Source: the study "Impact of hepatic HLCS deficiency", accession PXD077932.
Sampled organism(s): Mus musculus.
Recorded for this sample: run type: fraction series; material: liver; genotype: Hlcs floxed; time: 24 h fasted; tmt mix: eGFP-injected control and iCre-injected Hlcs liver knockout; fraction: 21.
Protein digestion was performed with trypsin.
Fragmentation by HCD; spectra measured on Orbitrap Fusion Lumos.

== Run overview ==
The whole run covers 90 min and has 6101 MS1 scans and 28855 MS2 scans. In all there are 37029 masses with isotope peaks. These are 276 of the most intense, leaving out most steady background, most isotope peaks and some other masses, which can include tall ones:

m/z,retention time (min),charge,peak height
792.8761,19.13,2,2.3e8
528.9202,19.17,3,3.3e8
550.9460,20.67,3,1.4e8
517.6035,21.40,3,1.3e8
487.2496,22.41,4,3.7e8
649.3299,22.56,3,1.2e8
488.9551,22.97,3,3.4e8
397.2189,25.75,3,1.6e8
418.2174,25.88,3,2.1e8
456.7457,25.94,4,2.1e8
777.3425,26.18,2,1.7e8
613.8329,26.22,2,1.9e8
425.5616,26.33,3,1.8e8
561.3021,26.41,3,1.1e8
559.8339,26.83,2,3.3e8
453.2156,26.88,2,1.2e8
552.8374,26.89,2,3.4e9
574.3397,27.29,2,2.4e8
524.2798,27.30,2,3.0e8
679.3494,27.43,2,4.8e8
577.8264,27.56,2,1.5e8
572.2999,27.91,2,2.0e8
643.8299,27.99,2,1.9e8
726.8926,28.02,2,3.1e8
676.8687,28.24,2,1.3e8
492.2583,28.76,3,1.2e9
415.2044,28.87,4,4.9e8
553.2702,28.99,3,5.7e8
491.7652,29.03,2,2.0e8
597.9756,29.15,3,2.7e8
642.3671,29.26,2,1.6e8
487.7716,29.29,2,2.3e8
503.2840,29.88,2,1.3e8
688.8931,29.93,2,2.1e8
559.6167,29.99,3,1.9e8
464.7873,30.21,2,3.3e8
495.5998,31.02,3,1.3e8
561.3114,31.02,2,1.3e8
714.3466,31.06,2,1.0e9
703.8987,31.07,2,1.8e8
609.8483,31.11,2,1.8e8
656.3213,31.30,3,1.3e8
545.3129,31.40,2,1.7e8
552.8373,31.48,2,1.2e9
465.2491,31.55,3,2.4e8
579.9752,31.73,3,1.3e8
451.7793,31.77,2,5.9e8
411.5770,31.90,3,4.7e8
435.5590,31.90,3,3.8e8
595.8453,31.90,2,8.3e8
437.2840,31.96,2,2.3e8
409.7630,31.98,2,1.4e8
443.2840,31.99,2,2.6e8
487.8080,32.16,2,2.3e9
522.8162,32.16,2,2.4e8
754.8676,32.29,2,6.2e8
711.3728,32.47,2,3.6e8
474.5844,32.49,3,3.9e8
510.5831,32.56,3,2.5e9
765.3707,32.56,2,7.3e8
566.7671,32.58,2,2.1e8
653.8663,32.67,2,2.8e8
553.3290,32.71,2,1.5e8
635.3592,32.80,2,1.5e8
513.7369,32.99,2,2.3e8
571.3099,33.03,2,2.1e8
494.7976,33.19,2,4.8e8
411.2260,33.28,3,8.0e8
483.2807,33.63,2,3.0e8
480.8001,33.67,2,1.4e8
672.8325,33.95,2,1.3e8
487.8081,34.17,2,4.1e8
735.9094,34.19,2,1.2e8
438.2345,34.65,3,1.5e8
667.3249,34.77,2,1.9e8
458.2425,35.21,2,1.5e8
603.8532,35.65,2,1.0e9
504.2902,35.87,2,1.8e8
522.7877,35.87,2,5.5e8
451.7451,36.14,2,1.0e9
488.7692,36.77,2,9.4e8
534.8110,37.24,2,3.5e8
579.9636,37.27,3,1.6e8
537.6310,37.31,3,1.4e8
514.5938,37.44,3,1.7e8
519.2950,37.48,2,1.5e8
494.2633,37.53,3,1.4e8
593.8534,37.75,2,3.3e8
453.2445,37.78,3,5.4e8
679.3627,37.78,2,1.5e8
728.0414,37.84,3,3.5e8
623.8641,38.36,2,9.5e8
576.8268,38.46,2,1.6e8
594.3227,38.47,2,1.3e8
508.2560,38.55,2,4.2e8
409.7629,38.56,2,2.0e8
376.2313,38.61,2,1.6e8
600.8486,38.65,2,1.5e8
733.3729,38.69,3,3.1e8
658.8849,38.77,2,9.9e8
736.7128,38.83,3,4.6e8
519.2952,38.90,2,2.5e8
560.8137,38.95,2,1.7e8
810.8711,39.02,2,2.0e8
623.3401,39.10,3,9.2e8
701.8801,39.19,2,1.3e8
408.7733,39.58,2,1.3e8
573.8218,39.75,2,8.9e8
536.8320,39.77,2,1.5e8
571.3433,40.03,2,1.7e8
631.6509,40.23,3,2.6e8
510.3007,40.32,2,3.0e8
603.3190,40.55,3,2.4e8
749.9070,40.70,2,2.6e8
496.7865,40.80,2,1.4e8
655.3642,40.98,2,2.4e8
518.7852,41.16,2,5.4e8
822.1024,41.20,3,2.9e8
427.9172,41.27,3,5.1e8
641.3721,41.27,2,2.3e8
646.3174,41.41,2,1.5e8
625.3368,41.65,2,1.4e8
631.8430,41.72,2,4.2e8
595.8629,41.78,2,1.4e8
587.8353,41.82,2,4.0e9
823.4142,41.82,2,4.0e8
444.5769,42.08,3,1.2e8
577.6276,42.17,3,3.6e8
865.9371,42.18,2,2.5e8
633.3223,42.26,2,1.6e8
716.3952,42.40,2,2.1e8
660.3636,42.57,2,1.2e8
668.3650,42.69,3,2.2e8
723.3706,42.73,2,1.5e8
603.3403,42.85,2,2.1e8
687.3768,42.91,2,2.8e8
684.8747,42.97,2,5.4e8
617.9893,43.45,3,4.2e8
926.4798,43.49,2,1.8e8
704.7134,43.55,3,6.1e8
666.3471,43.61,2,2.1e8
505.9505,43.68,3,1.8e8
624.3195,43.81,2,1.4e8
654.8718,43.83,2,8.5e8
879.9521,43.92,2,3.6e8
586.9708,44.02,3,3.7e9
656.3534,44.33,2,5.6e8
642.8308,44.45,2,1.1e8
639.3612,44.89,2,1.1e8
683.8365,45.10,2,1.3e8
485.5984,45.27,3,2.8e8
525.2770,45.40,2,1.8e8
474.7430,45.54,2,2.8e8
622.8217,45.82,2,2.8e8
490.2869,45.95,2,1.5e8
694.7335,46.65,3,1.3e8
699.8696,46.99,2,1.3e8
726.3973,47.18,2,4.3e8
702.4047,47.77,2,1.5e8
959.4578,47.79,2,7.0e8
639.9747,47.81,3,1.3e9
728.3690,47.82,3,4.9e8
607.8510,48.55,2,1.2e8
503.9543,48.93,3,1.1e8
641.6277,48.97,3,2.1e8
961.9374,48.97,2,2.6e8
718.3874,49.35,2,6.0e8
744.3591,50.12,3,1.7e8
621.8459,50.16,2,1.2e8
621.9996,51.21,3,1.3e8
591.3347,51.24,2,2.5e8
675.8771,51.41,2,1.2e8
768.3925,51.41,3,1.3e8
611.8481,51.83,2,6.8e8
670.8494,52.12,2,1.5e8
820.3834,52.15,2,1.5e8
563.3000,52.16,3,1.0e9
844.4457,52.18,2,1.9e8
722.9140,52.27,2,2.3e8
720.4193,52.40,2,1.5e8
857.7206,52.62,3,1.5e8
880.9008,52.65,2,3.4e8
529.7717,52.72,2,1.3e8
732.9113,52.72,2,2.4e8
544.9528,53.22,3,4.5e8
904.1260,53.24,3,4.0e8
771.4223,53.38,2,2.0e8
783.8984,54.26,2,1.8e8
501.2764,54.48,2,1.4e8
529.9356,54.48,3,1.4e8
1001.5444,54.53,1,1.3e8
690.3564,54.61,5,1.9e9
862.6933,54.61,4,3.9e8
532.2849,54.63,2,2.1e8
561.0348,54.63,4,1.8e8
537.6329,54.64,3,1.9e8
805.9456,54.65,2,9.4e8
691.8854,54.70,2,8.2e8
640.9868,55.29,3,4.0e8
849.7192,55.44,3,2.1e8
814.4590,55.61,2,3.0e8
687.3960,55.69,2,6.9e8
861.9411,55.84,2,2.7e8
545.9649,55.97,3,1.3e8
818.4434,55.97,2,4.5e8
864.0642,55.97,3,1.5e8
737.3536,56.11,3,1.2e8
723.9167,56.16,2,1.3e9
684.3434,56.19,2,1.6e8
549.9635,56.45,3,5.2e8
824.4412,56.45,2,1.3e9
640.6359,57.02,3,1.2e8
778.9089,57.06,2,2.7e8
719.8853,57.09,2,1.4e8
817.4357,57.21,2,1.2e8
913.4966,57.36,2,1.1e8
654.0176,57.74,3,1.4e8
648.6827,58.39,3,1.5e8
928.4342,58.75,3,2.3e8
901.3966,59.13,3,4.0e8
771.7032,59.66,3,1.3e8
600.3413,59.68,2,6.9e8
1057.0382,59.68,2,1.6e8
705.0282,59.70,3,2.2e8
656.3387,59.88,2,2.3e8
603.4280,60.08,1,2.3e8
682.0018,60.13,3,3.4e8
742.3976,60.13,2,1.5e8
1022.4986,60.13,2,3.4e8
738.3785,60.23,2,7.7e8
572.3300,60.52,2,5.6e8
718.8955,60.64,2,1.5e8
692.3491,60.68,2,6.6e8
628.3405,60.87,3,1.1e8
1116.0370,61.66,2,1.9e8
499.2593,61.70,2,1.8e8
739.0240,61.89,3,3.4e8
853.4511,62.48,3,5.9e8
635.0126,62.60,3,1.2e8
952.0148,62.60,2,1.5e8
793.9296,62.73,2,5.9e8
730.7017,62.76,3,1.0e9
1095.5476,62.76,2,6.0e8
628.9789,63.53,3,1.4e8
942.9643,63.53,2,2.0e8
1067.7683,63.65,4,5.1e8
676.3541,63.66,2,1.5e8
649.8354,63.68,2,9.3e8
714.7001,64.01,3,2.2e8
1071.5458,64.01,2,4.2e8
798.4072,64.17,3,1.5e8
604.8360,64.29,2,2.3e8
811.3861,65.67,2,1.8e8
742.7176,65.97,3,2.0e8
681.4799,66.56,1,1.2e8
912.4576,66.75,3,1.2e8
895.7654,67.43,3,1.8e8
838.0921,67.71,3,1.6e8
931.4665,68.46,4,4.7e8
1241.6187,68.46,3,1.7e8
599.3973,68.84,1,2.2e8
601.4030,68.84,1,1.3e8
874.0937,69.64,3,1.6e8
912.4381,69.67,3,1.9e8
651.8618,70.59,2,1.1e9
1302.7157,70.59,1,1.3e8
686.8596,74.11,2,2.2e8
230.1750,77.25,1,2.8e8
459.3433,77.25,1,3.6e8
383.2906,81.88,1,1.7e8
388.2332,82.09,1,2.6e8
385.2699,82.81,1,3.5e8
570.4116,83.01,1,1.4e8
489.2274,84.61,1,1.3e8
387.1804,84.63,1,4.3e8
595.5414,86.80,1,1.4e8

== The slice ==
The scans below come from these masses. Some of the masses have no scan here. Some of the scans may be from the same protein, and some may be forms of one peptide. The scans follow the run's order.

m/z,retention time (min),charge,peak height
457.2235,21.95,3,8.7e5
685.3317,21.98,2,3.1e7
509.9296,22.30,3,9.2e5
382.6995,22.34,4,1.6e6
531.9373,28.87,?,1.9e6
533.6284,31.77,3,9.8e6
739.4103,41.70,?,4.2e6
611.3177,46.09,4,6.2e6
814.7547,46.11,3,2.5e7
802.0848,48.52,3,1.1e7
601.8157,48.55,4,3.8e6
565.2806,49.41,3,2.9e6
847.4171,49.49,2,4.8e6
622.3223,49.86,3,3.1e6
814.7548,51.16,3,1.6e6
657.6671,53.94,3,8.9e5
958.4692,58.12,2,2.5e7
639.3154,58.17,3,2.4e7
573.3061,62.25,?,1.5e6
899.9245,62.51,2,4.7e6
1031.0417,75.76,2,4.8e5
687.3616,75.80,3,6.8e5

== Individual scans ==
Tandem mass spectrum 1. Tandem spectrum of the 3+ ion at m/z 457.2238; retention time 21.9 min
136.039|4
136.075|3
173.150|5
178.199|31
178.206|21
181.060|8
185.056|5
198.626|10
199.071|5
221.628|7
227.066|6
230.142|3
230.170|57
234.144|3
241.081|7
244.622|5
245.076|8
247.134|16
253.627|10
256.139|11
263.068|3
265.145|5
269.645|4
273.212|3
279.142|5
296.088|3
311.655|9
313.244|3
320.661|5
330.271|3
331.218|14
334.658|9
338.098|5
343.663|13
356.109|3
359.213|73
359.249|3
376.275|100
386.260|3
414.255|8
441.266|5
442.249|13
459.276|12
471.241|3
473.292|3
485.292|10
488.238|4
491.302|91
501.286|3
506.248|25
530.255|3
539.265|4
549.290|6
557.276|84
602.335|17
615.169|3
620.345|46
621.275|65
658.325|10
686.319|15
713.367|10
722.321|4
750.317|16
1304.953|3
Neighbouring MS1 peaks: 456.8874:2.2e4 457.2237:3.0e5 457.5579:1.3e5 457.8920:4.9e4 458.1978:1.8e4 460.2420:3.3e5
Assignments: {"376.28": "y1", "491.30": "y2", "620.35": "y3", "359.21": "b1", "506.25": "b2", "621.28": "b3", "750.32": "b4", "359.25": "y1-NH3", "473.29": "y2-H2O", "602.34": "y3-H2O", "442.25": "b2-CH4SO", "488.24": "b2-H2O", "557.28": "b3-CH4SO", "686.32": "b4-CH4SO", "331.22": "a1", "722.32": "a4", "227.07": "DE-H2O internal", "245.08": "DE internal", "263.07": "M[Oxidation]D internal", "230.17": "cleaved tag"}
Candidate: [TMT6plex]-EM[Oxidation]DEEDK[TMT6plex] (very strong)
Source protein: Translation machinery-associated protein 7 (Tma7, Q8K003)

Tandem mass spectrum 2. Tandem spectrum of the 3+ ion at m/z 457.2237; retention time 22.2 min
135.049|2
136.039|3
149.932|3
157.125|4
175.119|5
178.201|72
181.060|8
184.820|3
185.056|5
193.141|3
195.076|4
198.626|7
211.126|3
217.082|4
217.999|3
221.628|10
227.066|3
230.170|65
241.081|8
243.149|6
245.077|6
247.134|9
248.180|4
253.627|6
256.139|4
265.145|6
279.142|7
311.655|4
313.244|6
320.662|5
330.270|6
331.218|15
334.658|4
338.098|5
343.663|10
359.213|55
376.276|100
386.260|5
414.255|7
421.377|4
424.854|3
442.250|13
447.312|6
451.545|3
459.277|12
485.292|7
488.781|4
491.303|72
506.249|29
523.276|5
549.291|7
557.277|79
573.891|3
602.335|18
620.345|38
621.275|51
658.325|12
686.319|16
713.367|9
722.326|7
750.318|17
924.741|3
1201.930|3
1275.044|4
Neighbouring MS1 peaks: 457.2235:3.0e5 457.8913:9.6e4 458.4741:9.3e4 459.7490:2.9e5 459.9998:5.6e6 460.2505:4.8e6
Same precursor as scan 1 and at about the same time. Recurring here: scan 1's b1, b2, b3, b4, y1, y2 and y3.
Assignments: {"376.28": "y1", "491.30": "y2", "620.35": "y3", "359.21": "b1", "506.25": "b2", "621.28": "b3", "750.32": "b4", "602.34": "y3-H2O", "442.25": "b2-CH4SO", "557.28": "b3-CH4SO", "686.32": "b4-CH4SO", "331.22": "a1", "722.33": "a4", "451.55": "p-NH3+++", "217.08": "DE-CO internal", "227.07": "DE-H2O internal", "245.08": "DE internal", "230.17": "cleaved tag"}
Candidate: [TMT6plex]-EM[Oxidation]DEEDK[TMT6plex] (very strong)
Source protein: Translation machinery-associated protein 7 (Tma7, Q8K003)

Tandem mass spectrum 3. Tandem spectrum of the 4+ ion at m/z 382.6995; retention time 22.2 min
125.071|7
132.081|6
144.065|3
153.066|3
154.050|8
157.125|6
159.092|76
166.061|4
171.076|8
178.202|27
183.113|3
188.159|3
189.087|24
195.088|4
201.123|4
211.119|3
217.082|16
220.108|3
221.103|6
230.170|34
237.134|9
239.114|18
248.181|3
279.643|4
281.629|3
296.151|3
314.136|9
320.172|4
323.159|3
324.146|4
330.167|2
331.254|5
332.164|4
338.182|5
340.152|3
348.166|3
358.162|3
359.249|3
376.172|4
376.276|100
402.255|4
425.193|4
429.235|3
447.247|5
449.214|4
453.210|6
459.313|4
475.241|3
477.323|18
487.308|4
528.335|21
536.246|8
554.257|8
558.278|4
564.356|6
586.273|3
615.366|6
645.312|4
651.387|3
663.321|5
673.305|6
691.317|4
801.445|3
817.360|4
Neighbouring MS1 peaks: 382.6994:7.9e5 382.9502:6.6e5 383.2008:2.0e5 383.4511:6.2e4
Assignments: {"376.28": "y1", "477.32": "y2", "564.36": "y3", "651.39": "y4", "217.08": "b2", "453.21": "b4", "554.26": "b5", "691.32": "b6", "359.25": "y1-NH3", "459.31": "y2-H2O", "536.25": "b5-H2O", "673.31": "b6-H2O", "189.09": "a2", "663.32": "a6", "211.12": "HT-CO internal", "221.10": "HT-H2O internal", "237.13": "VH internal", "239.11": "HT internal", "296.15": "HW-CO internal", "320.17": "VHT-H2O internal", "324.15": "HW internal", "338.18": "VHT internal", "358.16": "HTH-H2O internal", "376.17": "HTH internal", "425.19": "THW internal", "475.24": "VHTH internal", "159.09": "imm W", "230.17": "cleaved tag"}
Candidate: SEVHTHWSSTK[TMT6plex] (very strong)
Source protein: Apolipoprotein B-100 (Apob, E9Q414)

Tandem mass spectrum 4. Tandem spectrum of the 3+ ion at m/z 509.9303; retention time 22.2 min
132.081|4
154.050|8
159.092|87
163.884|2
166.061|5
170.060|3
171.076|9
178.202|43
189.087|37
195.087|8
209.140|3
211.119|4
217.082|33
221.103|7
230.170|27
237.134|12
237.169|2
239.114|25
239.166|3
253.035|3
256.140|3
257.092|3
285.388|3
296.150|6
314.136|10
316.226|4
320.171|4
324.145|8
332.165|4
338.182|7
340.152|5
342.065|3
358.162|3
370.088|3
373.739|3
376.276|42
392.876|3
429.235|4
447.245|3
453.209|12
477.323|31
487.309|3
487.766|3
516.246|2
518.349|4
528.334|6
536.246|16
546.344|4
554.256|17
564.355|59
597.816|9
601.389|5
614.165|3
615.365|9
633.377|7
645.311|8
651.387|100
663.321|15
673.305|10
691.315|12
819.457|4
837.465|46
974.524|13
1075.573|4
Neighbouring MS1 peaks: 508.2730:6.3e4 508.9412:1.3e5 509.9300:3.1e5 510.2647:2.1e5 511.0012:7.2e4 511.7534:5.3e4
The same neutral mass as scan 3, in a different charge state and at about the same time. Recurring here: scan 3's b2, b4, b5, b6, y1, y2, y3 and y4.
Assignments: {"376.28": "y1", "477.32": "y2", "239.17": "y2++", "564.36": "y3", "651.39": "y4", "837.47": "y5", "974.52": "y6", "487.77": "y6++", "1075.57": "y7", "217.08": "b2", "453.21": "b4", "554.26": "b5", "691.32": "b6", "546.34": "y3-H2O", "633.38": "y4-H2O", "819.46": "y5-H2O", "597.82": "y8-H2O++", "536.25": "b5-H2O", "673.31": "b6-H2O", "189.09": "a2", "663.32": "a6", "209.14": "VH-CO internal", "211.12": "HT-CO internal", "221.10": "HT-H2O internal", "237.13": "VH internal", "239.11": "HT internal", "296.15": "HW-CO internal", "320.17": "VHT-H2O internal", "324.15": "HW internal", "338.18": "VHT internal", "159.09": "imm W", "230.17": "cleaved tag"}
Candidate: SEVHTHWSSTK[TMT6plex] (very strong)
Source protein: Apolipoprotein B-100 (Apob, E9Q414)

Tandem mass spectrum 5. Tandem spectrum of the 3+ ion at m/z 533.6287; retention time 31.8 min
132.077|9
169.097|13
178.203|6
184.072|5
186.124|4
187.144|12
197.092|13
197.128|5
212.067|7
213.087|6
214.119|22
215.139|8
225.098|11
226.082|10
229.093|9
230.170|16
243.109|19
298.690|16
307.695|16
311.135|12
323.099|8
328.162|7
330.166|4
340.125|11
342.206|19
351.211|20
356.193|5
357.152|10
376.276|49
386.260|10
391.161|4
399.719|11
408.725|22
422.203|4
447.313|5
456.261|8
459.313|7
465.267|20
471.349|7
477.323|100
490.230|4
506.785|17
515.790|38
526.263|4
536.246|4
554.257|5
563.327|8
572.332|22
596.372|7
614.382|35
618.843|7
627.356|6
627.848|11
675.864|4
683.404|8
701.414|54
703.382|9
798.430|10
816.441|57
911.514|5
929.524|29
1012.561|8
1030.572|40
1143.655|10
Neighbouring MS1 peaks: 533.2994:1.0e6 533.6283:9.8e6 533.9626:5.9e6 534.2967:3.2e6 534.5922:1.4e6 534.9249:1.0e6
Assignments: {"376.28": "y1", "477.32": "y2", "614.38": "y3", "307.70": "y3++", "701.41": "y4", "351.21": "y4++", "816.44": "y5", "408.73": "y5++", "929.52": "y6", "465.27": "y6++", "1030.57": "y7", "515.79": "y7++", "1143.66": "y8", "572.33": "y8++", "214.12": "b2", "328.16": "b3", "459.31": "y2-H2O", "596.37": "y3-H2O", "298.69": "y3-H2O++", "683.40": "y4-H2O", "342.21": "y4-H2O++", "798.43": "y5-H2O", "399.72": "y5-H2O++", "911.51": "y6-H2O", "456.26": "y6-H2O++", "1012.56": "y7-H2O", "506.79": "y7-H2O++", "563.33": "y8-H2O++", "627.36": "y9-H2O++", "627.85": "y9-NH3++", "197.09": "b2-NH3", "311.14": "b3-NH3", "186.12": "a2", "187.14": "LT-CO internal", "197.13": "LT-H2O internal", "215.14": "LT internal", "225.10": "SH internal", "229.09": "NN internal", "243.11": "NQ internal", "330.17": "TLD internal", "340.13": "DSH internal", "356.19": "NQL internal", "357.15": "NNQ internal", "230.17": "cleaved tag"}
Candidate: VNNQLTLDSHTK[TMT6plex] (very strong)
Source protein: Apolipoprotein B-100 (Apob, E9Q414)

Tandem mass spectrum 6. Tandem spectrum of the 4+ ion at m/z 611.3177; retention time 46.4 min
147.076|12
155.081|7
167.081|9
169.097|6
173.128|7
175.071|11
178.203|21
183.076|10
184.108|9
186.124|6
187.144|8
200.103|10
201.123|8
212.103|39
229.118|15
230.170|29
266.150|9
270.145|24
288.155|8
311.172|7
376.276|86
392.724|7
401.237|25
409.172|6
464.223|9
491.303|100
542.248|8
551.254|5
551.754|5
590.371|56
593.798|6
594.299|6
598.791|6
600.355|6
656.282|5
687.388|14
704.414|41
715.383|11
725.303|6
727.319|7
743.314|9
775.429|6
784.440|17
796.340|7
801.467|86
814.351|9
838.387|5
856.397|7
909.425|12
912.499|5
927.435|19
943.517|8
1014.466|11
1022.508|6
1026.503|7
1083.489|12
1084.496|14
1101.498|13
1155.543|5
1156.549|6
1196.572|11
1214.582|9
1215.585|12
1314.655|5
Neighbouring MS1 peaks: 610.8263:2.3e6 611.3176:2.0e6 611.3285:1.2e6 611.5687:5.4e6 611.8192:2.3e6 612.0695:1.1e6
Assignments: {"376.28": "y1", "491.30": "y2", "590.37": "y3", "704.41": "y4", "801.47": "y5", "401.24": "y5++", "175.07": "b2", "288.16": "b3", "1014.47": "b10", "1101.50": "b11", "551.25": "b11++", "1214.58": "b12", "687.39": "y4-NH3", "784.44": "y5-NH3", "392.72": "y5-NH3++", "912.50": "y6-NH3", "270.15": "b3-H2O", "1083.49": "b11-H2O", "542.25": "b11-H2O++", "1196.57": "b12-H2O", "598.79": "b12-H2O++", "147.08": "a2", "173.13": "SL-CO internal", "184.11": "PN-CO internal", "200.10": "AQ internal", "201.12": "SL internal", "212.10": "PN internal", "229.12": "VE internal", "311.17": "PNV internal", "230.17": "cleaved tag", "551.75": "b11++ M+1", "1084.50": "b11-H2O M+1", "1215.59": "b12 M+1"}
Candidate: SSLATM[Oxidation]AHAQSLVEAQPNVDK[TMT6plex] (strong)
Source protein: 2-oxoglutarate dehydrogenase complex component E1 (Ogdh, Q60597)

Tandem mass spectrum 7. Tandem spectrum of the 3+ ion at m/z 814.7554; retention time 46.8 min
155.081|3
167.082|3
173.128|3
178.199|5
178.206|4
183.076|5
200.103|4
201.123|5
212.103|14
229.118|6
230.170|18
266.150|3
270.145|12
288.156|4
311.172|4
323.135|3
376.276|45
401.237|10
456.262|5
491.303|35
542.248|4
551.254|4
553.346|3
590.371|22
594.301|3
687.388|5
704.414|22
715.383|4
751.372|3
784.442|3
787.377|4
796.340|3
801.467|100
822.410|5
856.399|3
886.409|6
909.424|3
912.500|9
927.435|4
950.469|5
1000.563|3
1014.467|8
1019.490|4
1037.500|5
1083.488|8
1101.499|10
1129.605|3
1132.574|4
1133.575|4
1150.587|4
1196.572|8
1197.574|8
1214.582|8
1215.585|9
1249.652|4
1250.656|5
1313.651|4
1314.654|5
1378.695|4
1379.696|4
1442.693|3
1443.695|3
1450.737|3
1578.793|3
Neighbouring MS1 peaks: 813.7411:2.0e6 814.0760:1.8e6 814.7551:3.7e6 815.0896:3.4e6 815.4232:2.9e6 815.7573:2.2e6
Same neutral mass as scan 6, in a different charge state and at about the same time. The peaks in common include scan 6's b11++, b12, y1, y2, y3, y4, y5 and y5++.
Assignments: {"376.28": "y1", "491.30": "y2", "590.37": "y3", "704.41": "y4", "801.47": "y5", "401.24": "y5++", "1000.56": "y7", "1129.61": "y8", "288.16": "b3", "886.41": "b9", "1014.47": "b10", "1101.50": "b11", "551.25": "b11++", "1214.58": "b12", "1313.65": "b13", "1442.69": "b14", "687.39": "y4-NH3", "784.44": "y5-NH3", "912.50": "y6-NH3", "456.26": "y6-H2O++", "270.15": "b3-H2O", "751.37": "b8-CH4SO", "822.41": "b9-CH4SO", "950.47": "b10-CH4SO", "1037.50": "b11-CH4SO", "1083.49": "b11-H2O", "542.25": "b11-H2O++", "1150.59": "b12-CH4SO", "1196.57": "b12-H2O", "1249.65": "b13-CH4SO", "1378.70": "b14-CH4SO", "173.13": "SL-CO internal", "200.10": "AQ internal", "201.12": "SL internal", "212.10": "PN internal", "229.12": "VE internal", "311.17": "PNV internal", "230.17": "cleaved tag", "1197.57": "b12-H2O M+1", "1215.59": "b12 M+1", "1250.66": "b13-CH4SO M+1", "1314.65": "b13 M+1", "1379.70": "b14-CH4SO M+1", "1443.70": "b14 M+1"}
Candidate: SSLATM[Oxidation]AHAQSLVEAQPNVDK[TMT6plex] (strong)
Source protein: 2-oxoglutarate dehydrogenase complex component E1 (Ogdh, Q60597)

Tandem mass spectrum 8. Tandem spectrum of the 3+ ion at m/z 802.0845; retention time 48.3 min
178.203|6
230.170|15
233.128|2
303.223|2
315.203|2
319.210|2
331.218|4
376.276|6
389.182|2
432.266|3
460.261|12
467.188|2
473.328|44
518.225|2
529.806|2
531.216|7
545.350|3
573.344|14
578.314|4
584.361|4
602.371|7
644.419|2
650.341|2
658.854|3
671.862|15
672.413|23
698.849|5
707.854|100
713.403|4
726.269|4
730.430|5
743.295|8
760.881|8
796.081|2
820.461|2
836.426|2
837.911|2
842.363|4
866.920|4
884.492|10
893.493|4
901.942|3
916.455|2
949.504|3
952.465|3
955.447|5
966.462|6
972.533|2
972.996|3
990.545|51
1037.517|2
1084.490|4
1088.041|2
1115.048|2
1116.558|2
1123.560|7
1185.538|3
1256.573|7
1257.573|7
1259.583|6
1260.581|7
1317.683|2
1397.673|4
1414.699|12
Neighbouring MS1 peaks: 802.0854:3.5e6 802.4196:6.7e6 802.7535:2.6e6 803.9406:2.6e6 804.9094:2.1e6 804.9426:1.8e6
Assignments: {"376.28": "y1", "473.33": "y2", "602.37": "y3", "730.43": "y4", "893.49": "y5", "990.55": "y6", "760.88": "y11++", "866.92": "y13++", "916.46": "y14++", "973.00": "y15++", "1037.52": "y16++", "331.22": "b1", "460.26": "b2", "573.34": "b3", "672.41": "b4", "884.49": "b6", "578.31": "b8++", "650.34": "b10++", "1414.70": "b11", "707.85": "b11++", "837.91": "b13++", "901.94": "b14++", "966.46": "b15++", "584.36": "y3-H2O", "713.40": "y4-NH3", "972.53": "y6-H2O", "1397.67": "b11-NH3", "698.85": "b11-H2O++", "303.22": "a1", "432.27": "a2", "545.35": "a3", "644.42": "a4", "796.08": "p-H2O+++", "389.18": "PYQ internal", "518.23": "PYQE internal", "230.17": "cleaved tag"}
Candidate: [TMT6plex]-TEIVPDRDGSDPYQEPK[TMT6plex] (very strong)
Source protein: Ethanolamine-phosphate cytidylyltransferase (Pcyt2, Q922E4)

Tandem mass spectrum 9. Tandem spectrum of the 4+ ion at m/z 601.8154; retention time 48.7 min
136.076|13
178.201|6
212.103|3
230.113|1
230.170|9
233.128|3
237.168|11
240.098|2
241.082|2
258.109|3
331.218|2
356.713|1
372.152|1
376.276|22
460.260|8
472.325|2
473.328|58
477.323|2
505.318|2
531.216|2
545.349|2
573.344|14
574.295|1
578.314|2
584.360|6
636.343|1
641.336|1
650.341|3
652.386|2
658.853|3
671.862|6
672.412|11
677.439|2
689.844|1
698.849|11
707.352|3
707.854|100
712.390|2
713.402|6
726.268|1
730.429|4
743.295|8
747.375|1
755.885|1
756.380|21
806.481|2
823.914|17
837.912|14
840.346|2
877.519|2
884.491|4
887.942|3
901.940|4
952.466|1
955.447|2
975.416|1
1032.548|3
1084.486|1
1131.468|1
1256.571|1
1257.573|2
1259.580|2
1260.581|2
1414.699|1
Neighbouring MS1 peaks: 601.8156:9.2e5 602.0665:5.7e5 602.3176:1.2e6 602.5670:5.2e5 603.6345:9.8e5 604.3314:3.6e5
Same neutral mass as scan 8, in a different charge state and at about the same time. Shared peaks include scan 8's b10++, b11, b11++, b13++, b14++, y1, y2 and y4.
Assignments: {"376.28": "y1", "473.33": "y2", "237.17": "y2++", "730.43": "y4", "331.22": "b1", "460.26": "b2", "573.34": "b3", "672.41": "b4", "884.49": "b6", "578.31": "b8++", "650.34": "b10++", "1414.70": "b11", "707.85": "b11++", "756.38": "b12++", "837.91": "b13++", "901.94": "b14++", "584.36": "y3-H2O", "713.40": "y4-NH3", "356.71": "y4-H2O++", "641.34": "b10-H2O++", "698.85": "b11-H2O++", "747.38": "b12-H2O++", "545.35": "a3", "230.11": "QE-CO internal", "240.10": "QE-H2O internal", "258.11": "QE internal", "136.08": "imm Y", "230.17": "cleaved tag"}
Candidate: [TMT6plex]-TEIVPDRDGSDPYQEPK[TMT6plex] (very strong)
Source protein: Ethanolamine-phosphate cytidylyltransferase (Pcyt2, Q922E4)

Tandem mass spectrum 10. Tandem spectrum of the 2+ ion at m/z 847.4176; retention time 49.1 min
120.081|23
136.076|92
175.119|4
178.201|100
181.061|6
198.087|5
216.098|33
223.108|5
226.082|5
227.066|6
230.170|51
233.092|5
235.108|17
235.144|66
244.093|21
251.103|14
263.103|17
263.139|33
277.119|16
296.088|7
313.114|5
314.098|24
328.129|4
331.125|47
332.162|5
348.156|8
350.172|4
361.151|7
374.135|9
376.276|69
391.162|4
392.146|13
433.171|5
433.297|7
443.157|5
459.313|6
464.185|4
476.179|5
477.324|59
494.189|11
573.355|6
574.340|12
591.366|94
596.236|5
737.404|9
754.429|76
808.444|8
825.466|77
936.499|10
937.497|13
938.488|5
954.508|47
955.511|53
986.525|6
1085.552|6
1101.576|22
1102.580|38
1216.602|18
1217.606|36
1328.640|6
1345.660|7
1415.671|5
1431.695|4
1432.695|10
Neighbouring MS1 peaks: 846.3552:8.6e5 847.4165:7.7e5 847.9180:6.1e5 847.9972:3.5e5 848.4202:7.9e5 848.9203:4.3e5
Assignments: {"376.28": "y1", "477.32": "y2", "591.37": "y3", "754.43": "y4", "825.47": "y5", "954.51": "y6", "1101.58": "y7", "1216.60": "y8", "1431.70": "y10", "263.14": "b2", "350.17": "b3", "459.31": "y2-H2O", "573.36": "y3-H2O", "574.34": "y3-NH3", "737.40": "y4-NH3", "808.44": "y5-NH3", "936.50": "y6-H2O", "332.16": "b3-H2O", "235.14": "a2", "198.09": "SQ-H2O internal", "216.10": "SQ internal", "223.11": "YS-CO internal", "233.09": "YS-H2O internal", "235.11": "AY internal", "244.09": "QD internal", "251.10": "YS internal", "263.10": "DF internal", "277.12": "FE internal", "313.11": "SQD-H2O internal", "331.13": "SQD internal", "348.16": "FEA internal", "374.14": "DFE-H2O internal", "391.16": "QDF internal", "392.15": "DFE internal", "494.19": "YSQD internal", "120.08": "imm F", "136.08": "imm Y", "230.17": "cleaved tag", "955.51": "y6 M+1"}
Candidate: VYSQDFEAYNTK[TMT6plex] (very strong)
Source protein: Apolipoprotein B-100 (Apob, E9Q414)

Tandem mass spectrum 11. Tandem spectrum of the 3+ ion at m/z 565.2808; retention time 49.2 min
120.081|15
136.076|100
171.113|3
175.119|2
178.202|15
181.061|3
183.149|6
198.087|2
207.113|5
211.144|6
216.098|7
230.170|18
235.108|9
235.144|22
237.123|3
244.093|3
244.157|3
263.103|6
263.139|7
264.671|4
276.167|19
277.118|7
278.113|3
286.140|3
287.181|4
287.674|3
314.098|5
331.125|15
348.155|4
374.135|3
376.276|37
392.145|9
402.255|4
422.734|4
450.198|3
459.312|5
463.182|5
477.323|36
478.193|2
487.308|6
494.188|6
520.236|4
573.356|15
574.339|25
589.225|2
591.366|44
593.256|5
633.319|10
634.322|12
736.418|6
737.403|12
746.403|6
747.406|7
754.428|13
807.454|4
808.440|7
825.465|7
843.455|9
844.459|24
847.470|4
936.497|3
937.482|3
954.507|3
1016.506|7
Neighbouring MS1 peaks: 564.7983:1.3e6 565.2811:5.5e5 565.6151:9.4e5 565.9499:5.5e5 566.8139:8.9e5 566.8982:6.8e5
The same neutral mass as scan 10, in a different charge state and at about the same time. Recurring here: scan 10's b2, y1, y2, y3, y4, y5 and y6.
Assignments: {"376.28": "y1", "477.32": "y2", "591.37": "y3", "754.43": "y4", "825.47": "y5", "954.51": "y6", "263.14": "b2", "593.26": "b5", "459.31": "y2-H2O", "573.36": "y3-H2O", "574.34": "y3-NH3", "287.18": "y3-H2O++", "287.67": "y3-NH3++", "736.42": "y4-H2O", "737.40": "y4-NH3", "807.45": "y5-H2O", "808.44": "y5-NH3", "936.50": "y6-H2O", "937.48": "y6-NH3", "235.14": "a2", "198.09": "SQ-H2O internal", "207.11": "AY-CO internal", "216.10": "SQ internal", "235.11": "AY internal", "244.09": "QD internal", "263.10": "DF internal", "277.12": "FE internal", "278.11": "YN internal", "331.13": "SQD internal", "348.16": "FEA internal", "374.14": "DFE-H2O internal", "392.15": "DFE internal", "450.20": "AYNT internal", "463.18": "DFEA internal", "478.19": "SQDF internal", "494.19": "YSQD internal", "120.08": "imm F", "136.08": "imm Y", "230.17": "cleaved tag"}
Candidate: VYSQDFEAYNTK[TMT6plex] (very strong)
Source protein: Apolipoprotein B-100 (Apob, E9Q414)

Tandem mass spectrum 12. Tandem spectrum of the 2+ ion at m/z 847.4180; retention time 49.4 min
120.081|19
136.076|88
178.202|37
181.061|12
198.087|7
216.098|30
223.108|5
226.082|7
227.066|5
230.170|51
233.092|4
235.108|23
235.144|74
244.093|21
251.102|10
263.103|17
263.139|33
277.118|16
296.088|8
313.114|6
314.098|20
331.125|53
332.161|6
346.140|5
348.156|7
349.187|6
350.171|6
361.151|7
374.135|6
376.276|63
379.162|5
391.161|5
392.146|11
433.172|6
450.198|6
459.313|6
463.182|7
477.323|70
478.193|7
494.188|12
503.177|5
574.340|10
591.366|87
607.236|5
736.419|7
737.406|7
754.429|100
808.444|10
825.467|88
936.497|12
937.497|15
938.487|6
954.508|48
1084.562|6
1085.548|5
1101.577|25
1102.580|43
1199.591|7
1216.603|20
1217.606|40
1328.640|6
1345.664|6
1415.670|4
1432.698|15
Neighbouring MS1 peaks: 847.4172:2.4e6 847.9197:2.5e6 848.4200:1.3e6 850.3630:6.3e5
The same precursor as scan 10 and at about the same time. Shared peaks include that scan's y1, y2, y3, y4, y5, y6, y7 and y8.
Assignments: {"376.28": "y1", "477.32": "y2", "591.37": "y3", "754.43": "y4", "825.47": "y5", "954.51": "y6", "1101.58": "y7", "1216.60": "y8", "263.14": "b2", "350.17": "b3", "459.31": "y2-H2O", "574.34": "y3-NH3", "736.42": "y4-H2O", "737.41": "y4-NH3", "808.44": "y5-NH3", "936.50": "y6-H2O", "332.16": "b3-H2O", "235.14": "a2", "198.09": "SQ-H2O internal", "216.10": "SQ internal", "223.11": "YS-CO internal", "233.09": "YS-H2O internal", "235.11": "AY internal", "244.09": "QD internal", "251.10": "YS internal", "263.10": "DF internal", "277.12": "FE internal", "313.11": "SQD-H2O internal", "331.13": "SQD internal", "348.16": "FEA internal", "361.15": "YSQ-H2O internal", "374.14": "DFE-H2O internal", "379.16": "YSQ internal", "391.16": "QDF internal", "392.15": "DFE internal", "450.20": "AYNT internal", "463.18": "DFEA internal", "478.19": "SQDF internal", "494.19": "YSQD internal", "120.08": "imm F", "136.08": "imm Y", "230.17": "cleaved tag"}
Candidate: VYSQDFEAYNTK[TMT6plex] (very strong)
Source protein: Apolipoprotein B-100 (Apob, E9Q414)

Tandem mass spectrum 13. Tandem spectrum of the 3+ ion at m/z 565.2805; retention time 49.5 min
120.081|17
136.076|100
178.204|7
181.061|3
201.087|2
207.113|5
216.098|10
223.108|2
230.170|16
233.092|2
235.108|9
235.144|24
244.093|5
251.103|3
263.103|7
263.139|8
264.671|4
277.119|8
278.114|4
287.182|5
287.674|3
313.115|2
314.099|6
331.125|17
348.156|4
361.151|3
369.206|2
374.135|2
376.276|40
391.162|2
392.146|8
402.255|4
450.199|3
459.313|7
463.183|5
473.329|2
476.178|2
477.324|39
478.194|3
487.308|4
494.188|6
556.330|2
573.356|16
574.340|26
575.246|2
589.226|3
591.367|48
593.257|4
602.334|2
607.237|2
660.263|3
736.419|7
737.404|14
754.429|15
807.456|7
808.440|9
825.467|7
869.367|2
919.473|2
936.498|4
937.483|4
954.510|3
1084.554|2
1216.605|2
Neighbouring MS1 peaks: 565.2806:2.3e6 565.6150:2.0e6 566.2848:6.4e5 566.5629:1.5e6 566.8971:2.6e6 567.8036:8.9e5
Same precursor as scan 11 and at about the same time. Recurring here: scan 11's b2, b5, y1, y2, y3, y4, y5 and y6.
Assignments: {"376.28": "y1", "477.32": "y2", "591.37": "y3", "754.43": "y4", "825.47": "y5", "954.51": "y6", "1216.61": "y8", "263.14": "b2", "593.26": "b5", "869.37": "b7", "459.31": "y2-H2O", "573.36": "y3-H2O", "574.34": "y3-NH3", "287.18": "y3-H2O++", "287.67": "y3-NH3++", "736.42": "y4-H2O", "737.40": "y4-NH3", "369.21": "y4-NH3++", "807.46": "y5-H2O", "808.44": "y5-NH3", "936.50": "y6-H2O", "937.48": "y6-NH3", "1084.55": "y7-NH3", "575.25": "b5-H2O", "235.14": "a2", "201.09": "EA internal", "207.11": "AY-CO internal", "216.10": "SQ internal", "223.11": "YS-CO internal", "233.09": "YS-H2O internal", "235.11": "AY internal", "244.09": "QD internal", "251.10": "YS internal", "263.10": "DF internal", "277.12": "FE internal", "278.11": "YN internal", "313.12": "SQD-H2O internal", "331.13": "SQD internal", "348.16": "FEA internal", "374.14": "DFE-H2O internal", "391.16": "QDF internal", "392.15": "DFE internal", "450.20": "AYNT internal", "463.18": "DFEA internal", "478.19": "SQDF internal", "494.19": "YSQD internal", "120.08": "imm F", "136.08": "imm Y", "230.17": "cleaved tag"}
Candidate: VYSQDFEAYNTK[TMT6plex] (very strong)
Source protein: Apolipoprotein B-100 (Apob, E9Q414)

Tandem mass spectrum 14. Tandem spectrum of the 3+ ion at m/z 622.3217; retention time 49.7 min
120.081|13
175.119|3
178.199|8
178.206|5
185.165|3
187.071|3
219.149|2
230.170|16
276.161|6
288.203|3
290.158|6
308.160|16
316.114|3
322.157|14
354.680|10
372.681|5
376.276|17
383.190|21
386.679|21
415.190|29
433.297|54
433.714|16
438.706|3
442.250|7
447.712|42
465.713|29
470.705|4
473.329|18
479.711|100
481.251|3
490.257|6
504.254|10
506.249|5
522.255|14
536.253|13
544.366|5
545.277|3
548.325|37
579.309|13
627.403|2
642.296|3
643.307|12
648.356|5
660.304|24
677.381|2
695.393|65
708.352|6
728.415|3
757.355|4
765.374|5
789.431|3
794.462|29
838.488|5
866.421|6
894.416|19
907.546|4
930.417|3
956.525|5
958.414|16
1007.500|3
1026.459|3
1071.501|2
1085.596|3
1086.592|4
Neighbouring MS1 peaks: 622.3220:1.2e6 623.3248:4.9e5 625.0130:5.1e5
Assignments: {"376.28": "y1", "433.30": "y2", "548.33": "y3", "695.39": "y4", "794.46": "y5", "907.55": "y6", "506.25": "b2", "643.31": "b3", "322.16": "b3++", "386.68": "b4++", "415.19": "b5++", "958.41": "b6", "479.71": "b6++", "1071.50": "b7", "536.25": "b7++", "677.38": "y4-H2O", "442.25": "b2-CH4SO", "579.31": "b3-CH4SO", "708.35": "b4-CH4SO", "765.37": "b5-CH4SO", "894.42": "b6-CH4SO", "470.71": "b6-H2O++", "1007.50": "b7-CH4SO", "930.42": "a6", "187.07": "EG internal", "316.11": "EGE internal", "120.08": "imm F", "230.17": "cleaved tag"}
Candidate: [TMT6plex]-M[Oxidation]EHEGEIVFDGK[TMT6plex] (very strong)
Source protein: Apolipoprotein B-100 (Apob, E9Q414)

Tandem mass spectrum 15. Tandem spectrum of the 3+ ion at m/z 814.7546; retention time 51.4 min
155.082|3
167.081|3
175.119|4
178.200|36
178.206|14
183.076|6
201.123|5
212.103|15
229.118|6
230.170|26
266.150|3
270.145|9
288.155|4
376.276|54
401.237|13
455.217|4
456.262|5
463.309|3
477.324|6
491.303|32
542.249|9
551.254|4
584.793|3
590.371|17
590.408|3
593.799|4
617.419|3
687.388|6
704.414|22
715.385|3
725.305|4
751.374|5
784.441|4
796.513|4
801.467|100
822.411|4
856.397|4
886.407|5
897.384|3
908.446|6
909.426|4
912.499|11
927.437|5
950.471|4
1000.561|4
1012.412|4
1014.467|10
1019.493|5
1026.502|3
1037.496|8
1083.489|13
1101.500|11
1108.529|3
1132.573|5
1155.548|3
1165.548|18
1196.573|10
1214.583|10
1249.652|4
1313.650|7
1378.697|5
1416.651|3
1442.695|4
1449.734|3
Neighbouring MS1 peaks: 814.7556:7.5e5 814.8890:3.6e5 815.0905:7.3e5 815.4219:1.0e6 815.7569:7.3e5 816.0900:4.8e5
The same neutral mass as scan 6, in a different charge state, but 5 min later. Shared peaks include that scan's b11++, b12, y1, y2, y3, y4, y5 and y5++.
Assignments: {"376.28": "y1", "491.30": "y2", "590.37": "y3", "704.41": "y4", "801.47": "y5", "401.24": "y5++", "1000.56": "y7", "288.16": "b3", "886.41": "b9", "1014.47": "b10", "1101.50": "b11", "551.25": "b11++", "1214.58": "b12", "1313.65": "b13", "1442.70": "b14", "687.39": "y4-NH3", "784.44": "y5-NH3", "912.50": "y6-NH3", "456.26": "y6-H2O++", "270.15": "b3-H2O", "751.37": "b8-CH4SO", "822.41": "b9-CH4SO", "950.47": "b10-CH4SO", "1037.50": "b11-CH4SO", "1083.49": "b11-H2O", "542.25": "b11-H2O++", "1196.57": "b12-H2O", "1249.65": "b13-CH4SO", "1378.70": "b14-CH4SO", "1449.73": "b15-CH4SO", "201.12": "SL internal", "212.10": "PN internal", "229.12": "VE internal", "230.17": "cleaved tag"}
Candidate: SSLATM[Oxidation]AHAQSLVEAQPNVDK[TMT6plex] (strong)
Source protein: 2-oxoglutarate dehydrogenase complex component E1 (Ogdh, Q60597)

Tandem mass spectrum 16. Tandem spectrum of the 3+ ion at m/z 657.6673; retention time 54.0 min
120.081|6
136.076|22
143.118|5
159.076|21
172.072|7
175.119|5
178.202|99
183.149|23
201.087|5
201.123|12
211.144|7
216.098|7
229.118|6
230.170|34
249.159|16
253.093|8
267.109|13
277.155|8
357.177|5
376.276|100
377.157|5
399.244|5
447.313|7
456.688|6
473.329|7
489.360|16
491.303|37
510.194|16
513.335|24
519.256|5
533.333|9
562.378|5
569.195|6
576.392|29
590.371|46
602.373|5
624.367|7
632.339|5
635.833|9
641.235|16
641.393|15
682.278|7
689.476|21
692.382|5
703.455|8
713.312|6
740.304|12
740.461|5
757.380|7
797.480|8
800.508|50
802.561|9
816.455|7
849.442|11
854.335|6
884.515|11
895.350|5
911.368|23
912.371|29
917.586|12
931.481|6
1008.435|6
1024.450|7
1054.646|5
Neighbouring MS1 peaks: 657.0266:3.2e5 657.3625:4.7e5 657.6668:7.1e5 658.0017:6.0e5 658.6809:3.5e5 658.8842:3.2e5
Assignments: {"376.28": "y1", "491.30": "y2", "590.37": "y3", "703.46": "y4", "800.51": "y5", "267.11": "b2", "510.19": "b4", "641.24": "b5", "740.30": "b6", "911.37": "b8", "1024.45": "b9", "377.16": "b3-H2O", "230.17": "cleaved tag"}
Candidate: HEQDMVNGIM[Oxidation]PIVDK[TMT6plex] (very strong)
Source protein: Apolipoprotein B-100 (Apob, E9Q414)

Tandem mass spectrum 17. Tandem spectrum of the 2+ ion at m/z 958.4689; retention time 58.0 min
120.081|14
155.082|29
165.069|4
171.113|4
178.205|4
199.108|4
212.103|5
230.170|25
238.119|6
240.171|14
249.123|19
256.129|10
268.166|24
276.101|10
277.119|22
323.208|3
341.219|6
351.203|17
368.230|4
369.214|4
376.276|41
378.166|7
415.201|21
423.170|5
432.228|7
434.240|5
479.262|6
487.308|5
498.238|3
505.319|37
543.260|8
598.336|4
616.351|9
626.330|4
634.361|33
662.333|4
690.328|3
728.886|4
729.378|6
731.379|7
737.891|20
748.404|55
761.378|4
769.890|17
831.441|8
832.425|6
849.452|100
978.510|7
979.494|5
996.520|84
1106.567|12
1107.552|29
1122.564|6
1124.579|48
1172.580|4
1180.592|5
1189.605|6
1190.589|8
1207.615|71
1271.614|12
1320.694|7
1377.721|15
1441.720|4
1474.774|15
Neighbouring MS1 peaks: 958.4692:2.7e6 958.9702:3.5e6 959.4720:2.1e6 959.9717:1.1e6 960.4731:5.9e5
Assignments: {"376.28": "y1", "505.32": "y2", "634.36": "y3", "748.40": "y4", "849.45": "y5", "996.52": "y6", "1124.58": "y7", "1271.61": "y8", "1441.72": "y10", "769.89": "y11++", "277.12": "b2", "378.17": "b3", "487.31": "y2-H2O", "616.35": "y3-H2O", "731.38": "y4-NH3", "831.44": "y5-H2O", "832.43": "y5-NH3", "978.51": "y6-H2O", "979.49": "y6-NH3", "1106.57": "y7-H2O", "1107.55": "y7-NH3", "1207.62": "y8-CH4SO", "1320.69": "y9-CH4SO", "1377.72": "y10-CH4SO", "1474.77": "y11-CH4SO", "737.89": "y11-CH4SO++", "761.38": "y11-NH3++", "249.12": "a2", "155.08": "PG internal", "171.11": "GI internal", "199.11": "TP internal", "238.12": "TPG-H2O internal", "256.13": "TPG internal", "268.17": "PGI internal", "276.10": "M[Oxidation]Q internal", "369.21": "TPGI internal", "415.20": "PGIM[Oxidation] internal", "423.17": "M[Oxidation]QF internal", "543.26": "PGIM[Oxidation]Q internal", "690.33": "PGIM[Oxidation]QF internal", "120.08": "imm F", "230.17": "cleaved tag"}
Candidate: FETPGIM[Oxidation]QFTNEEK[TMT6plex] (very strong)
Source protein: 2-oxoglutarate dehydrogenase complex component E1 (Ogdh, Q60597)

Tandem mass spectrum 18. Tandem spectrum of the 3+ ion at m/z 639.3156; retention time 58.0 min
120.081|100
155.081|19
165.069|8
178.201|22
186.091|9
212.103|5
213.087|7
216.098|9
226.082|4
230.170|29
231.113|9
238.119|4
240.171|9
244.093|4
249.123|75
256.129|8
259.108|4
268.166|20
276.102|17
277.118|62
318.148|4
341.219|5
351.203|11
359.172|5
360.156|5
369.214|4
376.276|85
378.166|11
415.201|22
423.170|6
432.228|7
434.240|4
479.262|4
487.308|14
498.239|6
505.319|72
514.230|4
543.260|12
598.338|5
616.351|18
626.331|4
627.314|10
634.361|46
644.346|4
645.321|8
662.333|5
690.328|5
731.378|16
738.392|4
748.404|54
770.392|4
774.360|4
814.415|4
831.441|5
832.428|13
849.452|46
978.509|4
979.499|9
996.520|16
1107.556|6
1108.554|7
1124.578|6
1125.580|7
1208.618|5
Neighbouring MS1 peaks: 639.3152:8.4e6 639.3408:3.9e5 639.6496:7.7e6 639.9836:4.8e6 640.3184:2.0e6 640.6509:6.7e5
The same neutral mass as scan 17, in a different charge state and at about the same time. The peaks in common include scan 17's b3, y1, y2, y3, y4, y5, y6 and y7.
Assignments: {"376.28": "y1", "505.32": "y2", "634.36": "y3", "748.40": "y4", "849.45": "y5", "996.52": "y6", "1124.58": "y7", "277.12": "b2", "378.17": "b3", "645.32": "b6", "487.31": "y2-H2O", "616.35": "y3-H2O", "731.38": "y4-NH3", "831.44": "y5-H2O", "832.43": "y5-NH3", "978.51": "y6-H2O", "979.50": "y6-NH3", "1107.56": "y7-NH3", "259.11": "b2-H2O", "360.16": "b3-H2O", "514.23": "b5-H2O", "627.31": "b6-H2O", "249.12": "a2", "155.08": "PG internal", "216.10": "TN internal", "226.08": "NE-H2O internal", "238.12": "TPG-H2O internal", "244.09": "NE internal", "256.13": "TPG internal", "268.17": "PGI internal", "276.10": "M[Oxidation]Q internal", "318.15": "GIM[Oxidation] internal", "369.21": "TPGI internal", "415.20": "PGIM[Oxidation] internal", "423.17": "M[Oxidation]QF internal", "543.26": "PGIM[Oxidation]Q internal", "690.33": "PGIM[Oxidation]QF internal", "120.08": "imm F", "230.17": "cleaved tag", "1108.55": "y7-NH3 M+1", "1125.58": "y7 M+1"}
Candidate: FETPGIM[Oxidation]QFTNEEK[TMT6plex] (very strong)
Source protein: 2-oxoglutarate dehydrogenase complex component E1 (Ogdh, Q60597)

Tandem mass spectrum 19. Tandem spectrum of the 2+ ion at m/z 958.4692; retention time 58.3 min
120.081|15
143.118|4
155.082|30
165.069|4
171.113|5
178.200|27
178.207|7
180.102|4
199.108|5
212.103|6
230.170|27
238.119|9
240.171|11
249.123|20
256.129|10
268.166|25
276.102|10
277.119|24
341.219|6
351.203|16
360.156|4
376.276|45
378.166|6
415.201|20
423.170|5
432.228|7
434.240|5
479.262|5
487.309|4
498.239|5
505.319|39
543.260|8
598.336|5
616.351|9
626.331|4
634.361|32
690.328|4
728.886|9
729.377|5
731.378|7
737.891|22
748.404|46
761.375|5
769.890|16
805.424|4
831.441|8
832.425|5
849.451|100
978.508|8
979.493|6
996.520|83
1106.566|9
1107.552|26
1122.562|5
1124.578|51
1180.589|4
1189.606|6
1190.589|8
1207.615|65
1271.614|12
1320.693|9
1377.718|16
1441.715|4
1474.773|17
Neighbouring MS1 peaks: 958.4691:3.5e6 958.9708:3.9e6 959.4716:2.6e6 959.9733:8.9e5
Same precursor as scan 17 and at about the same time. Shared peaks include that scan's y3, y4, y5, y6, y7, y8, y10 and y11++.
Assignments: {"376.28": "y1", "505.32": "y2", "634.36": "y3", "748.40": "y4", "849.45": "y5", "996.52": "y6", "1124.58": "y7", "1271.61": "y8", "1441.72": "y10", "769.89": "y11++", "277.12": "b2", "378.17": "b3", "487.31": "y2-H2O", "616.35": "y3-H2O", "731.38": "y4-NH3", "831.44": "y5-H2O", "832.43": "y5-NH3", "978.51": "y6-H2O", "979.49": "y6-NH3", "1106.57": "y7-H2O", "1107.55": "y7-NH3", "1207.62": "y8-CH4SO", "1320.69": "y9-CH4SO", "1377.72": "y10-CH4SO", "1474.77": "y11-CH4SO", "737.89": "y11-CH4SO++", "761.38": "y11-NH3++", "360.16": "b3-H2O", "249.12": "a2", "143.12": "GI-CO internal", "155.08": "PG internal", "171.11": "GI internal", "199.11": "TP internal", "238.12": "TPG-H2O internal", "256.13": "TPG internal", "268.17": "PGI internal", "276.10": "M[Oxidation]Q internal", "415.20": "PGIM[Oxidation] internal", "423.17": "M[Oxidation]QF internal", "543.26": "PGIM[Oxidation]Q internal", "690.33": "PGIM[Oxidation]QF internal", "120.08": "imm F", "230.17": "cleaved tag"}
Candidate: FETPGIM[Oxidation]QFTNEEK[TMT6plex] (very strong)
Source protein: 2-oxoglutarate dehydrogenase complex component E1 (Ogdh, Q60597)

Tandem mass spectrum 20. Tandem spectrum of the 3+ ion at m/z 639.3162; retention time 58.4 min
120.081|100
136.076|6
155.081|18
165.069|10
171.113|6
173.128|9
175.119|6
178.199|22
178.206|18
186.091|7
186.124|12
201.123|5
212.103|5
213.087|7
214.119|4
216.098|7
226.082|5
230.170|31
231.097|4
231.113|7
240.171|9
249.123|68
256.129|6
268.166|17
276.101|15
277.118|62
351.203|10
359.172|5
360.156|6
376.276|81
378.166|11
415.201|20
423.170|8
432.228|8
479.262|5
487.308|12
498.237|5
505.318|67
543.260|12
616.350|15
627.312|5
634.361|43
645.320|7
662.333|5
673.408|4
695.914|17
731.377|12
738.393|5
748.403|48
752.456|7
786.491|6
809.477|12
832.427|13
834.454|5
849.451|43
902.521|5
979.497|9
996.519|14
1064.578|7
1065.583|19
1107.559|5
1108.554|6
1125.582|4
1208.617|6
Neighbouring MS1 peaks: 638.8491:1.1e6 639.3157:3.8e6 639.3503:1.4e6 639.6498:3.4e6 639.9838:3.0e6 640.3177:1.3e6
The same precursor as scan 18 and at about the same time. Shared peaks include that scan's b3, b6, y1, y2, y3, y4, y5 and y6.
Assignments: {"376.28": "y1", "505.32": "y2", "634.36": "y3", "748.40": "y4", "849.45": "y5", "996.52": "y6", "277.12": "b2", "378.17": "b3", "645.32": "b6", "487.31": "y2-H2O", "616.35": "y3-H2O", "731.38": "y4-NH3", "832.43": "y5-NH3", "979.50": "y6-NH3", "1107.56": "y7-NH3", "360.16": "b3-H2O", "627.31": "b6-H2O", "249.12": "a2", "155.08": "PG internal", "171.11": "GI internal", "213.09": "ET-H2O internal", "216.10": "TN internal", "231.10": "ET internal", "256.13": "TPG internal", "268.17": "PGI internal", "276.10": "M[Oxidation]Q internal", "415.20": "PGIM[Oxidation] internal", "423.17": "M[Oxidation]QF internal", "543.26": "PGIM[Oxidation]Q internal", "120.08": "imm F", "230.17": "cleaved tag", "1108.55": "y7-NH3 M+1"}
Candidate: FETPGIM[Oxidation]QFTNEEK[TMT6plex] (strong)
Source protein: 2-oxoglutarate dehydrogenase complex component E1 (Ogdh, Q60597)

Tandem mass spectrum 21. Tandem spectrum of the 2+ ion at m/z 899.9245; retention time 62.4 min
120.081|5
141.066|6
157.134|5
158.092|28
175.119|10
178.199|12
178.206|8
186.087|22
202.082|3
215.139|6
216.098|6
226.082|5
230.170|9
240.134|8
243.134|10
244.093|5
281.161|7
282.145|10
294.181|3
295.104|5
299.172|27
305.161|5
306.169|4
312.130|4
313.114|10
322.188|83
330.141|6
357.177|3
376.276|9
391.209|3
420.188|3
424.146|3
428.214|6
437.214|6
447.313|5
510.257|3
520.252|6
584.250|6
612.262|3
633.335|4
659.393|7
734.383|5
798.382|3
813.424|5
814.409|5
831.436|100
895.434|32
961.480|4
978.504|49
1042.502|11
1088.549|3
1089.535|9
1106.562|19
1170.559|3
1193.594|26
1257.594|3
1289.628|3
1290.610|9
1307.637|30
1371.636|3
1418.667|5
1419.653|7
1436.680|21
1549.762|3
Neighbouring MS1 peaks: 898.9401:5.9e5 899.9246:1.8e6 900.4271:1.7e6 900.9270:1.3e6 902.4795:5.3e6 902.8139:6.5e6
Assignments: {"175.12": "y1", "322.19": "y2", "437.21": "y3", "584.25": "y4", "798.38": "y6", "895.43": "y7", "1042.50": "y8", "1170.56": "y9", "1257.59": "y10", "1371.64": "y11", "186.09": "b2", "299.17": "b3", "428.21": "b4", "305.16": "y2-NH3", "420.19": "y3-NH3", "520.25": "y4-CH4SO", "633.34": "y5-CH4SO", "734.38": "y6-CH4SO", "831.44": "y7-CH4SO", "978.50": "y8-CH4SO", "1106.56": "y9-CH4SO", "1193.59": "y10-CH4SO", "1307.64": "y11-CH4SO", "1436.68": "y12-CH4SO", "1549.76": "y13-CH4SO", "281.16": "b3-H2O", "282.15": "b3-NH3", "612.26": "b6-NH3", "158.09": "a2", "312.13": "NSQ-H2O internal", "330.14": "NSQ internal", "357.18": "LEN internal", "120.08": "imm F"}
Candidate: NALENSQFPTIM[Oxidation]DFR (very strong)
Source protein: Apolipoprotein B-100 (Apob, E9Q414)

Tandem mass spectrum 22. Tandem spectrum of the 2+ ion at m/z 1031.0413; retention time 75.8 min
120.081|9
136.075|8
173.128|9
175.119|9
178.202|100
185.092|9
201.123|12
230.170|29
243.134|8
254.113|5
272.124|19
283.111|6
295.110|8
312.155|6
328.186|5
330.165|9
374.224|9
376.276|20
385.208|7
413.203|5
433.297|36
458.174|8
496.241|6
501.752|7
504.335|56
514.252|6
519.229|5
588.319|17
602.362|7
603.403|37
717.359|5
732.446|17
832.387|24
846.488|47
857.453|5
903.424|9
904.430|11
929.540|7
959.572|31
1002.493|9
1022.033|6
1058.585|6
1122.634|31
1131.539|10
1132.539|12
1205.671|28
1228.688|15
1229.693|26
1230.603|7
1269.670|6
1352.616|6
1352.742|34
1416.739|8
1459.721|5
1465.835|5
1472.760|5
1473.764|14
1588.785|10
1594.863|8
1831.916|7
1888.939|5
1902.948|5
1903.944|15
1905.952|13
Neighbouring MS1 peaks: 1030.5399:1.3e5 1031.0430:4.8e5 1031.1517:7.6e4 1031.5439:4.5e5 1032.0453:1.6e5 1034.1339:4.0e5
Assignments: {"175.12": "y1", "602.36": "y5", "929.54": "y8", "1058.59": "y9", "1228.69": "y11", "1472.76": "y13", "374.22": "b2", "588.32": "b4", "717.36": "b5", "832.39": "b6", "903.42": "b7", "1002.49": "b8", "1131.54": "b9", "1230.60": "b10", "1022.03": "p-NH3++", "230.17": "cleaved tag", "904.43": "b7 M+1", "1132.54": "b9 M+1", "1229.69": "y11 M+1", "1473.76": "y13 M+1"}
Candidate: [TMT6plex]-GSVDEDAVEVVELLNSR at M+1 (very strong)
Source protein: tRNA wybutosine-synthesizing protein 3 homolog (Tyw3, Q8BSA9)

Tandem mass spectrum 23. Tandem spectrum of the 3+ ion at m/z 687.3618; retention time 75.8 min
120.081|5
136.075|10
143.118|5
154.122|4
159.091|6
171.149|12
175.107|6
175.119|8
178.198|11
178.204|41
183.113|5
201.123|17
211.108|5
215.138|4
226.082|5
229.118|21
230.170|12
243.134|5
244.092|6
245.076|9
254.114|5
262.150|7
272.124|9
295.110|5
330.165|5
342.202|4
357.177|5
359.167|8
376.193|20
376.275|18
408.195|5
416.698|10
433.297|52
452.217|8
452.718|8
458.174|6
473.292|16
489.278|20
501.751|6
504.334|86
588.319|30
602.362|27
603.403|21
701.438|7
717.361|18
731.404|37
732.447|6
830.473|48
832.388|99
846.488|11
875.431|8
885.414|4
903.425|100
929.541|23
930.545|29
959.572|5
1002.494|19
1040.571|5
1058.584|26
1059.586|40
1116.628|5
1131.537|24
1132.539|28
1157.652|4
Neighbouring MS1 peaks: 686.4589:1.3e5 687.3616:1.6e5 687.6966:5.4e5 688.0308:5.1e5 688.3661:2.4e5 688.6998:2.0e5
Assignments: {"175.12": "y1", "262.15": "y2", "376.19": "y3", "489.28": "y4", "602.36": "y5", "731.40": "y6", "830.47": "y7", "929.54": "y8", "1058.58": "y9", "1157.65": "y10", "473.29": "b3", "588.32": "b4", "717.36": "b5", "832.39": "b6", "903.43": "b7", "1002.49": "b8", "1131.54": "b9", "359.17": "y3-NH3", "1040.57": "y9-H2O", "885.41": "b7-H2O", "875.43": "a7", "201.12": "VE-CO internal", "211.11": "VE-H2O internal", "215.14": "EL-CO internal", "229.12": "VE internal", "243.13": "EL internal", "245.08": "DE internal", "342.20": "VEL internal", "230.17": "cleaved tag", "1132.54": "b9 M+1"}
Candidate: [TMT6plex]-GSVDEDAVEVVELLNSR (very strong)
Source protein: tRNA wybutosine-synthesizing protein 3 homolog (Tyw3, Q8BSA9)

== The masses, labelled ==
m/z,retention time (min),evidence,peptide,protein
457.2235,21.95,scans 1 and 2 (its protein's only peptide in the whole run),[TMT6plex]-EM[Oxidation]DEEDK[TMT6plex],Tma7 (rests on one peptide)
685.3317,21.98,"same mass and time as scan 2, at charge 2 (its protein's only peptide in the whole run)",[TMT6plex]-EM[Oxidation]DEEDK[TMT6plex],Tma7 (rests on one peptide)
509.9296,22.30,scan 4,SEVHTHWSSTK[TMT6plex],Apob
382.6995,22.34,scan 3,SEVHTHWSSTK[TMT6plex],Apob
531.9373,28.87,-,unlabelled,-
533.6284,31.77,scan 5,VNNQLTLDSHTK[TMT6plex],Apob
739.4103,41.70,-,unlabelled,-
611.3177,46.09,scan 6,SSLATM[Oxidation]AHAQSLVEAQPNVDK[TMT6plex],Ogdh
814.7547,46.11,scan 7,SSLATM[Oxidation]AHAQSLVEAQPNVDK[TMT6plex],Ogdh
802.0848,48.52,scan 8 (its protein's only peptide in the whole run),[TMT6plex]-TEIVPDRDGSDPYQEPK[TMT6plex],Pcyt2 (rests on one peptide)
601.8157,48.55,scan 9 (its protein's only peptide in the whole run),[TMT6plex]-TEIVPDRDGSDPYQEPK[TMT6plex],Pcyt2 (rests on one peptide)
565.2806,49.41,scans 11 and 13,VYSQDFEAYNTK[TMT6plex],Apob
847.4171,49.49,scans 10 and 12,VYSQDFEAYNTK[TMT6plex],Apob
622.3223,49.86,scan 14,[TMT6plex]-M[Oxidation]EHEGEIVFDGK[TMT6plex],Apob
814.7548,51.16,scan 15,SSLATM[Oxidation]AHAQSLVEAQPNVDK[TMT6plex],Ogdh
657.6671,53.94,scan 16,HEQDMVNGIM[Oxidation]PIVDK[TMT6plex],Apob
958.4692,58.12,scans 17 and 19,FETPGIM[Oxidation]QFTNEEK[TMT6plex],Ogdh
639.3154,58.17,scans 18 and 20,FETPGIM[Oxidation]QFTNEEK[TMT6plex],Ogdh
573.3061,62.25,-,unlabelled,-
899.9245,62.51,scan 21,NALENSQFPTIM[Oxidation]DFR,Apob
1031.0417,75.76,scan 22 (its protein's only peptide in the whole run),[TMT6plex]-GSVDEDAVEVVELLNSR at M+1,Tyw3 (rests on one peptide)
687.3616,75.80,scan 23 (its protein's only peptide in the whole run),[TMT6plex]-GSVDEDAVEVVELLNSR,Tyw3 (rests on one peptide)

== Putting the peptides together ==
- Scans 3, 4, 5, 10, 11, 12, 13, 14, 16 and 21: 6 peptides of Apolipoprotein B-100 (Apob, E9Q414). These scans cover residues 617-631, 746-760, 1135-1145, 1992-2003, 2831-2842 and 2871-2882 of its 4505 residues.
- Scans 6, 7, 15, 17, 18, 19 and 20: 2 peptides of 2-oxoglutarate dehydrogenase complex component E1 (Ogdh, Q60597). These scans cover residues 102-122 and 238-251 of its 1023 residues.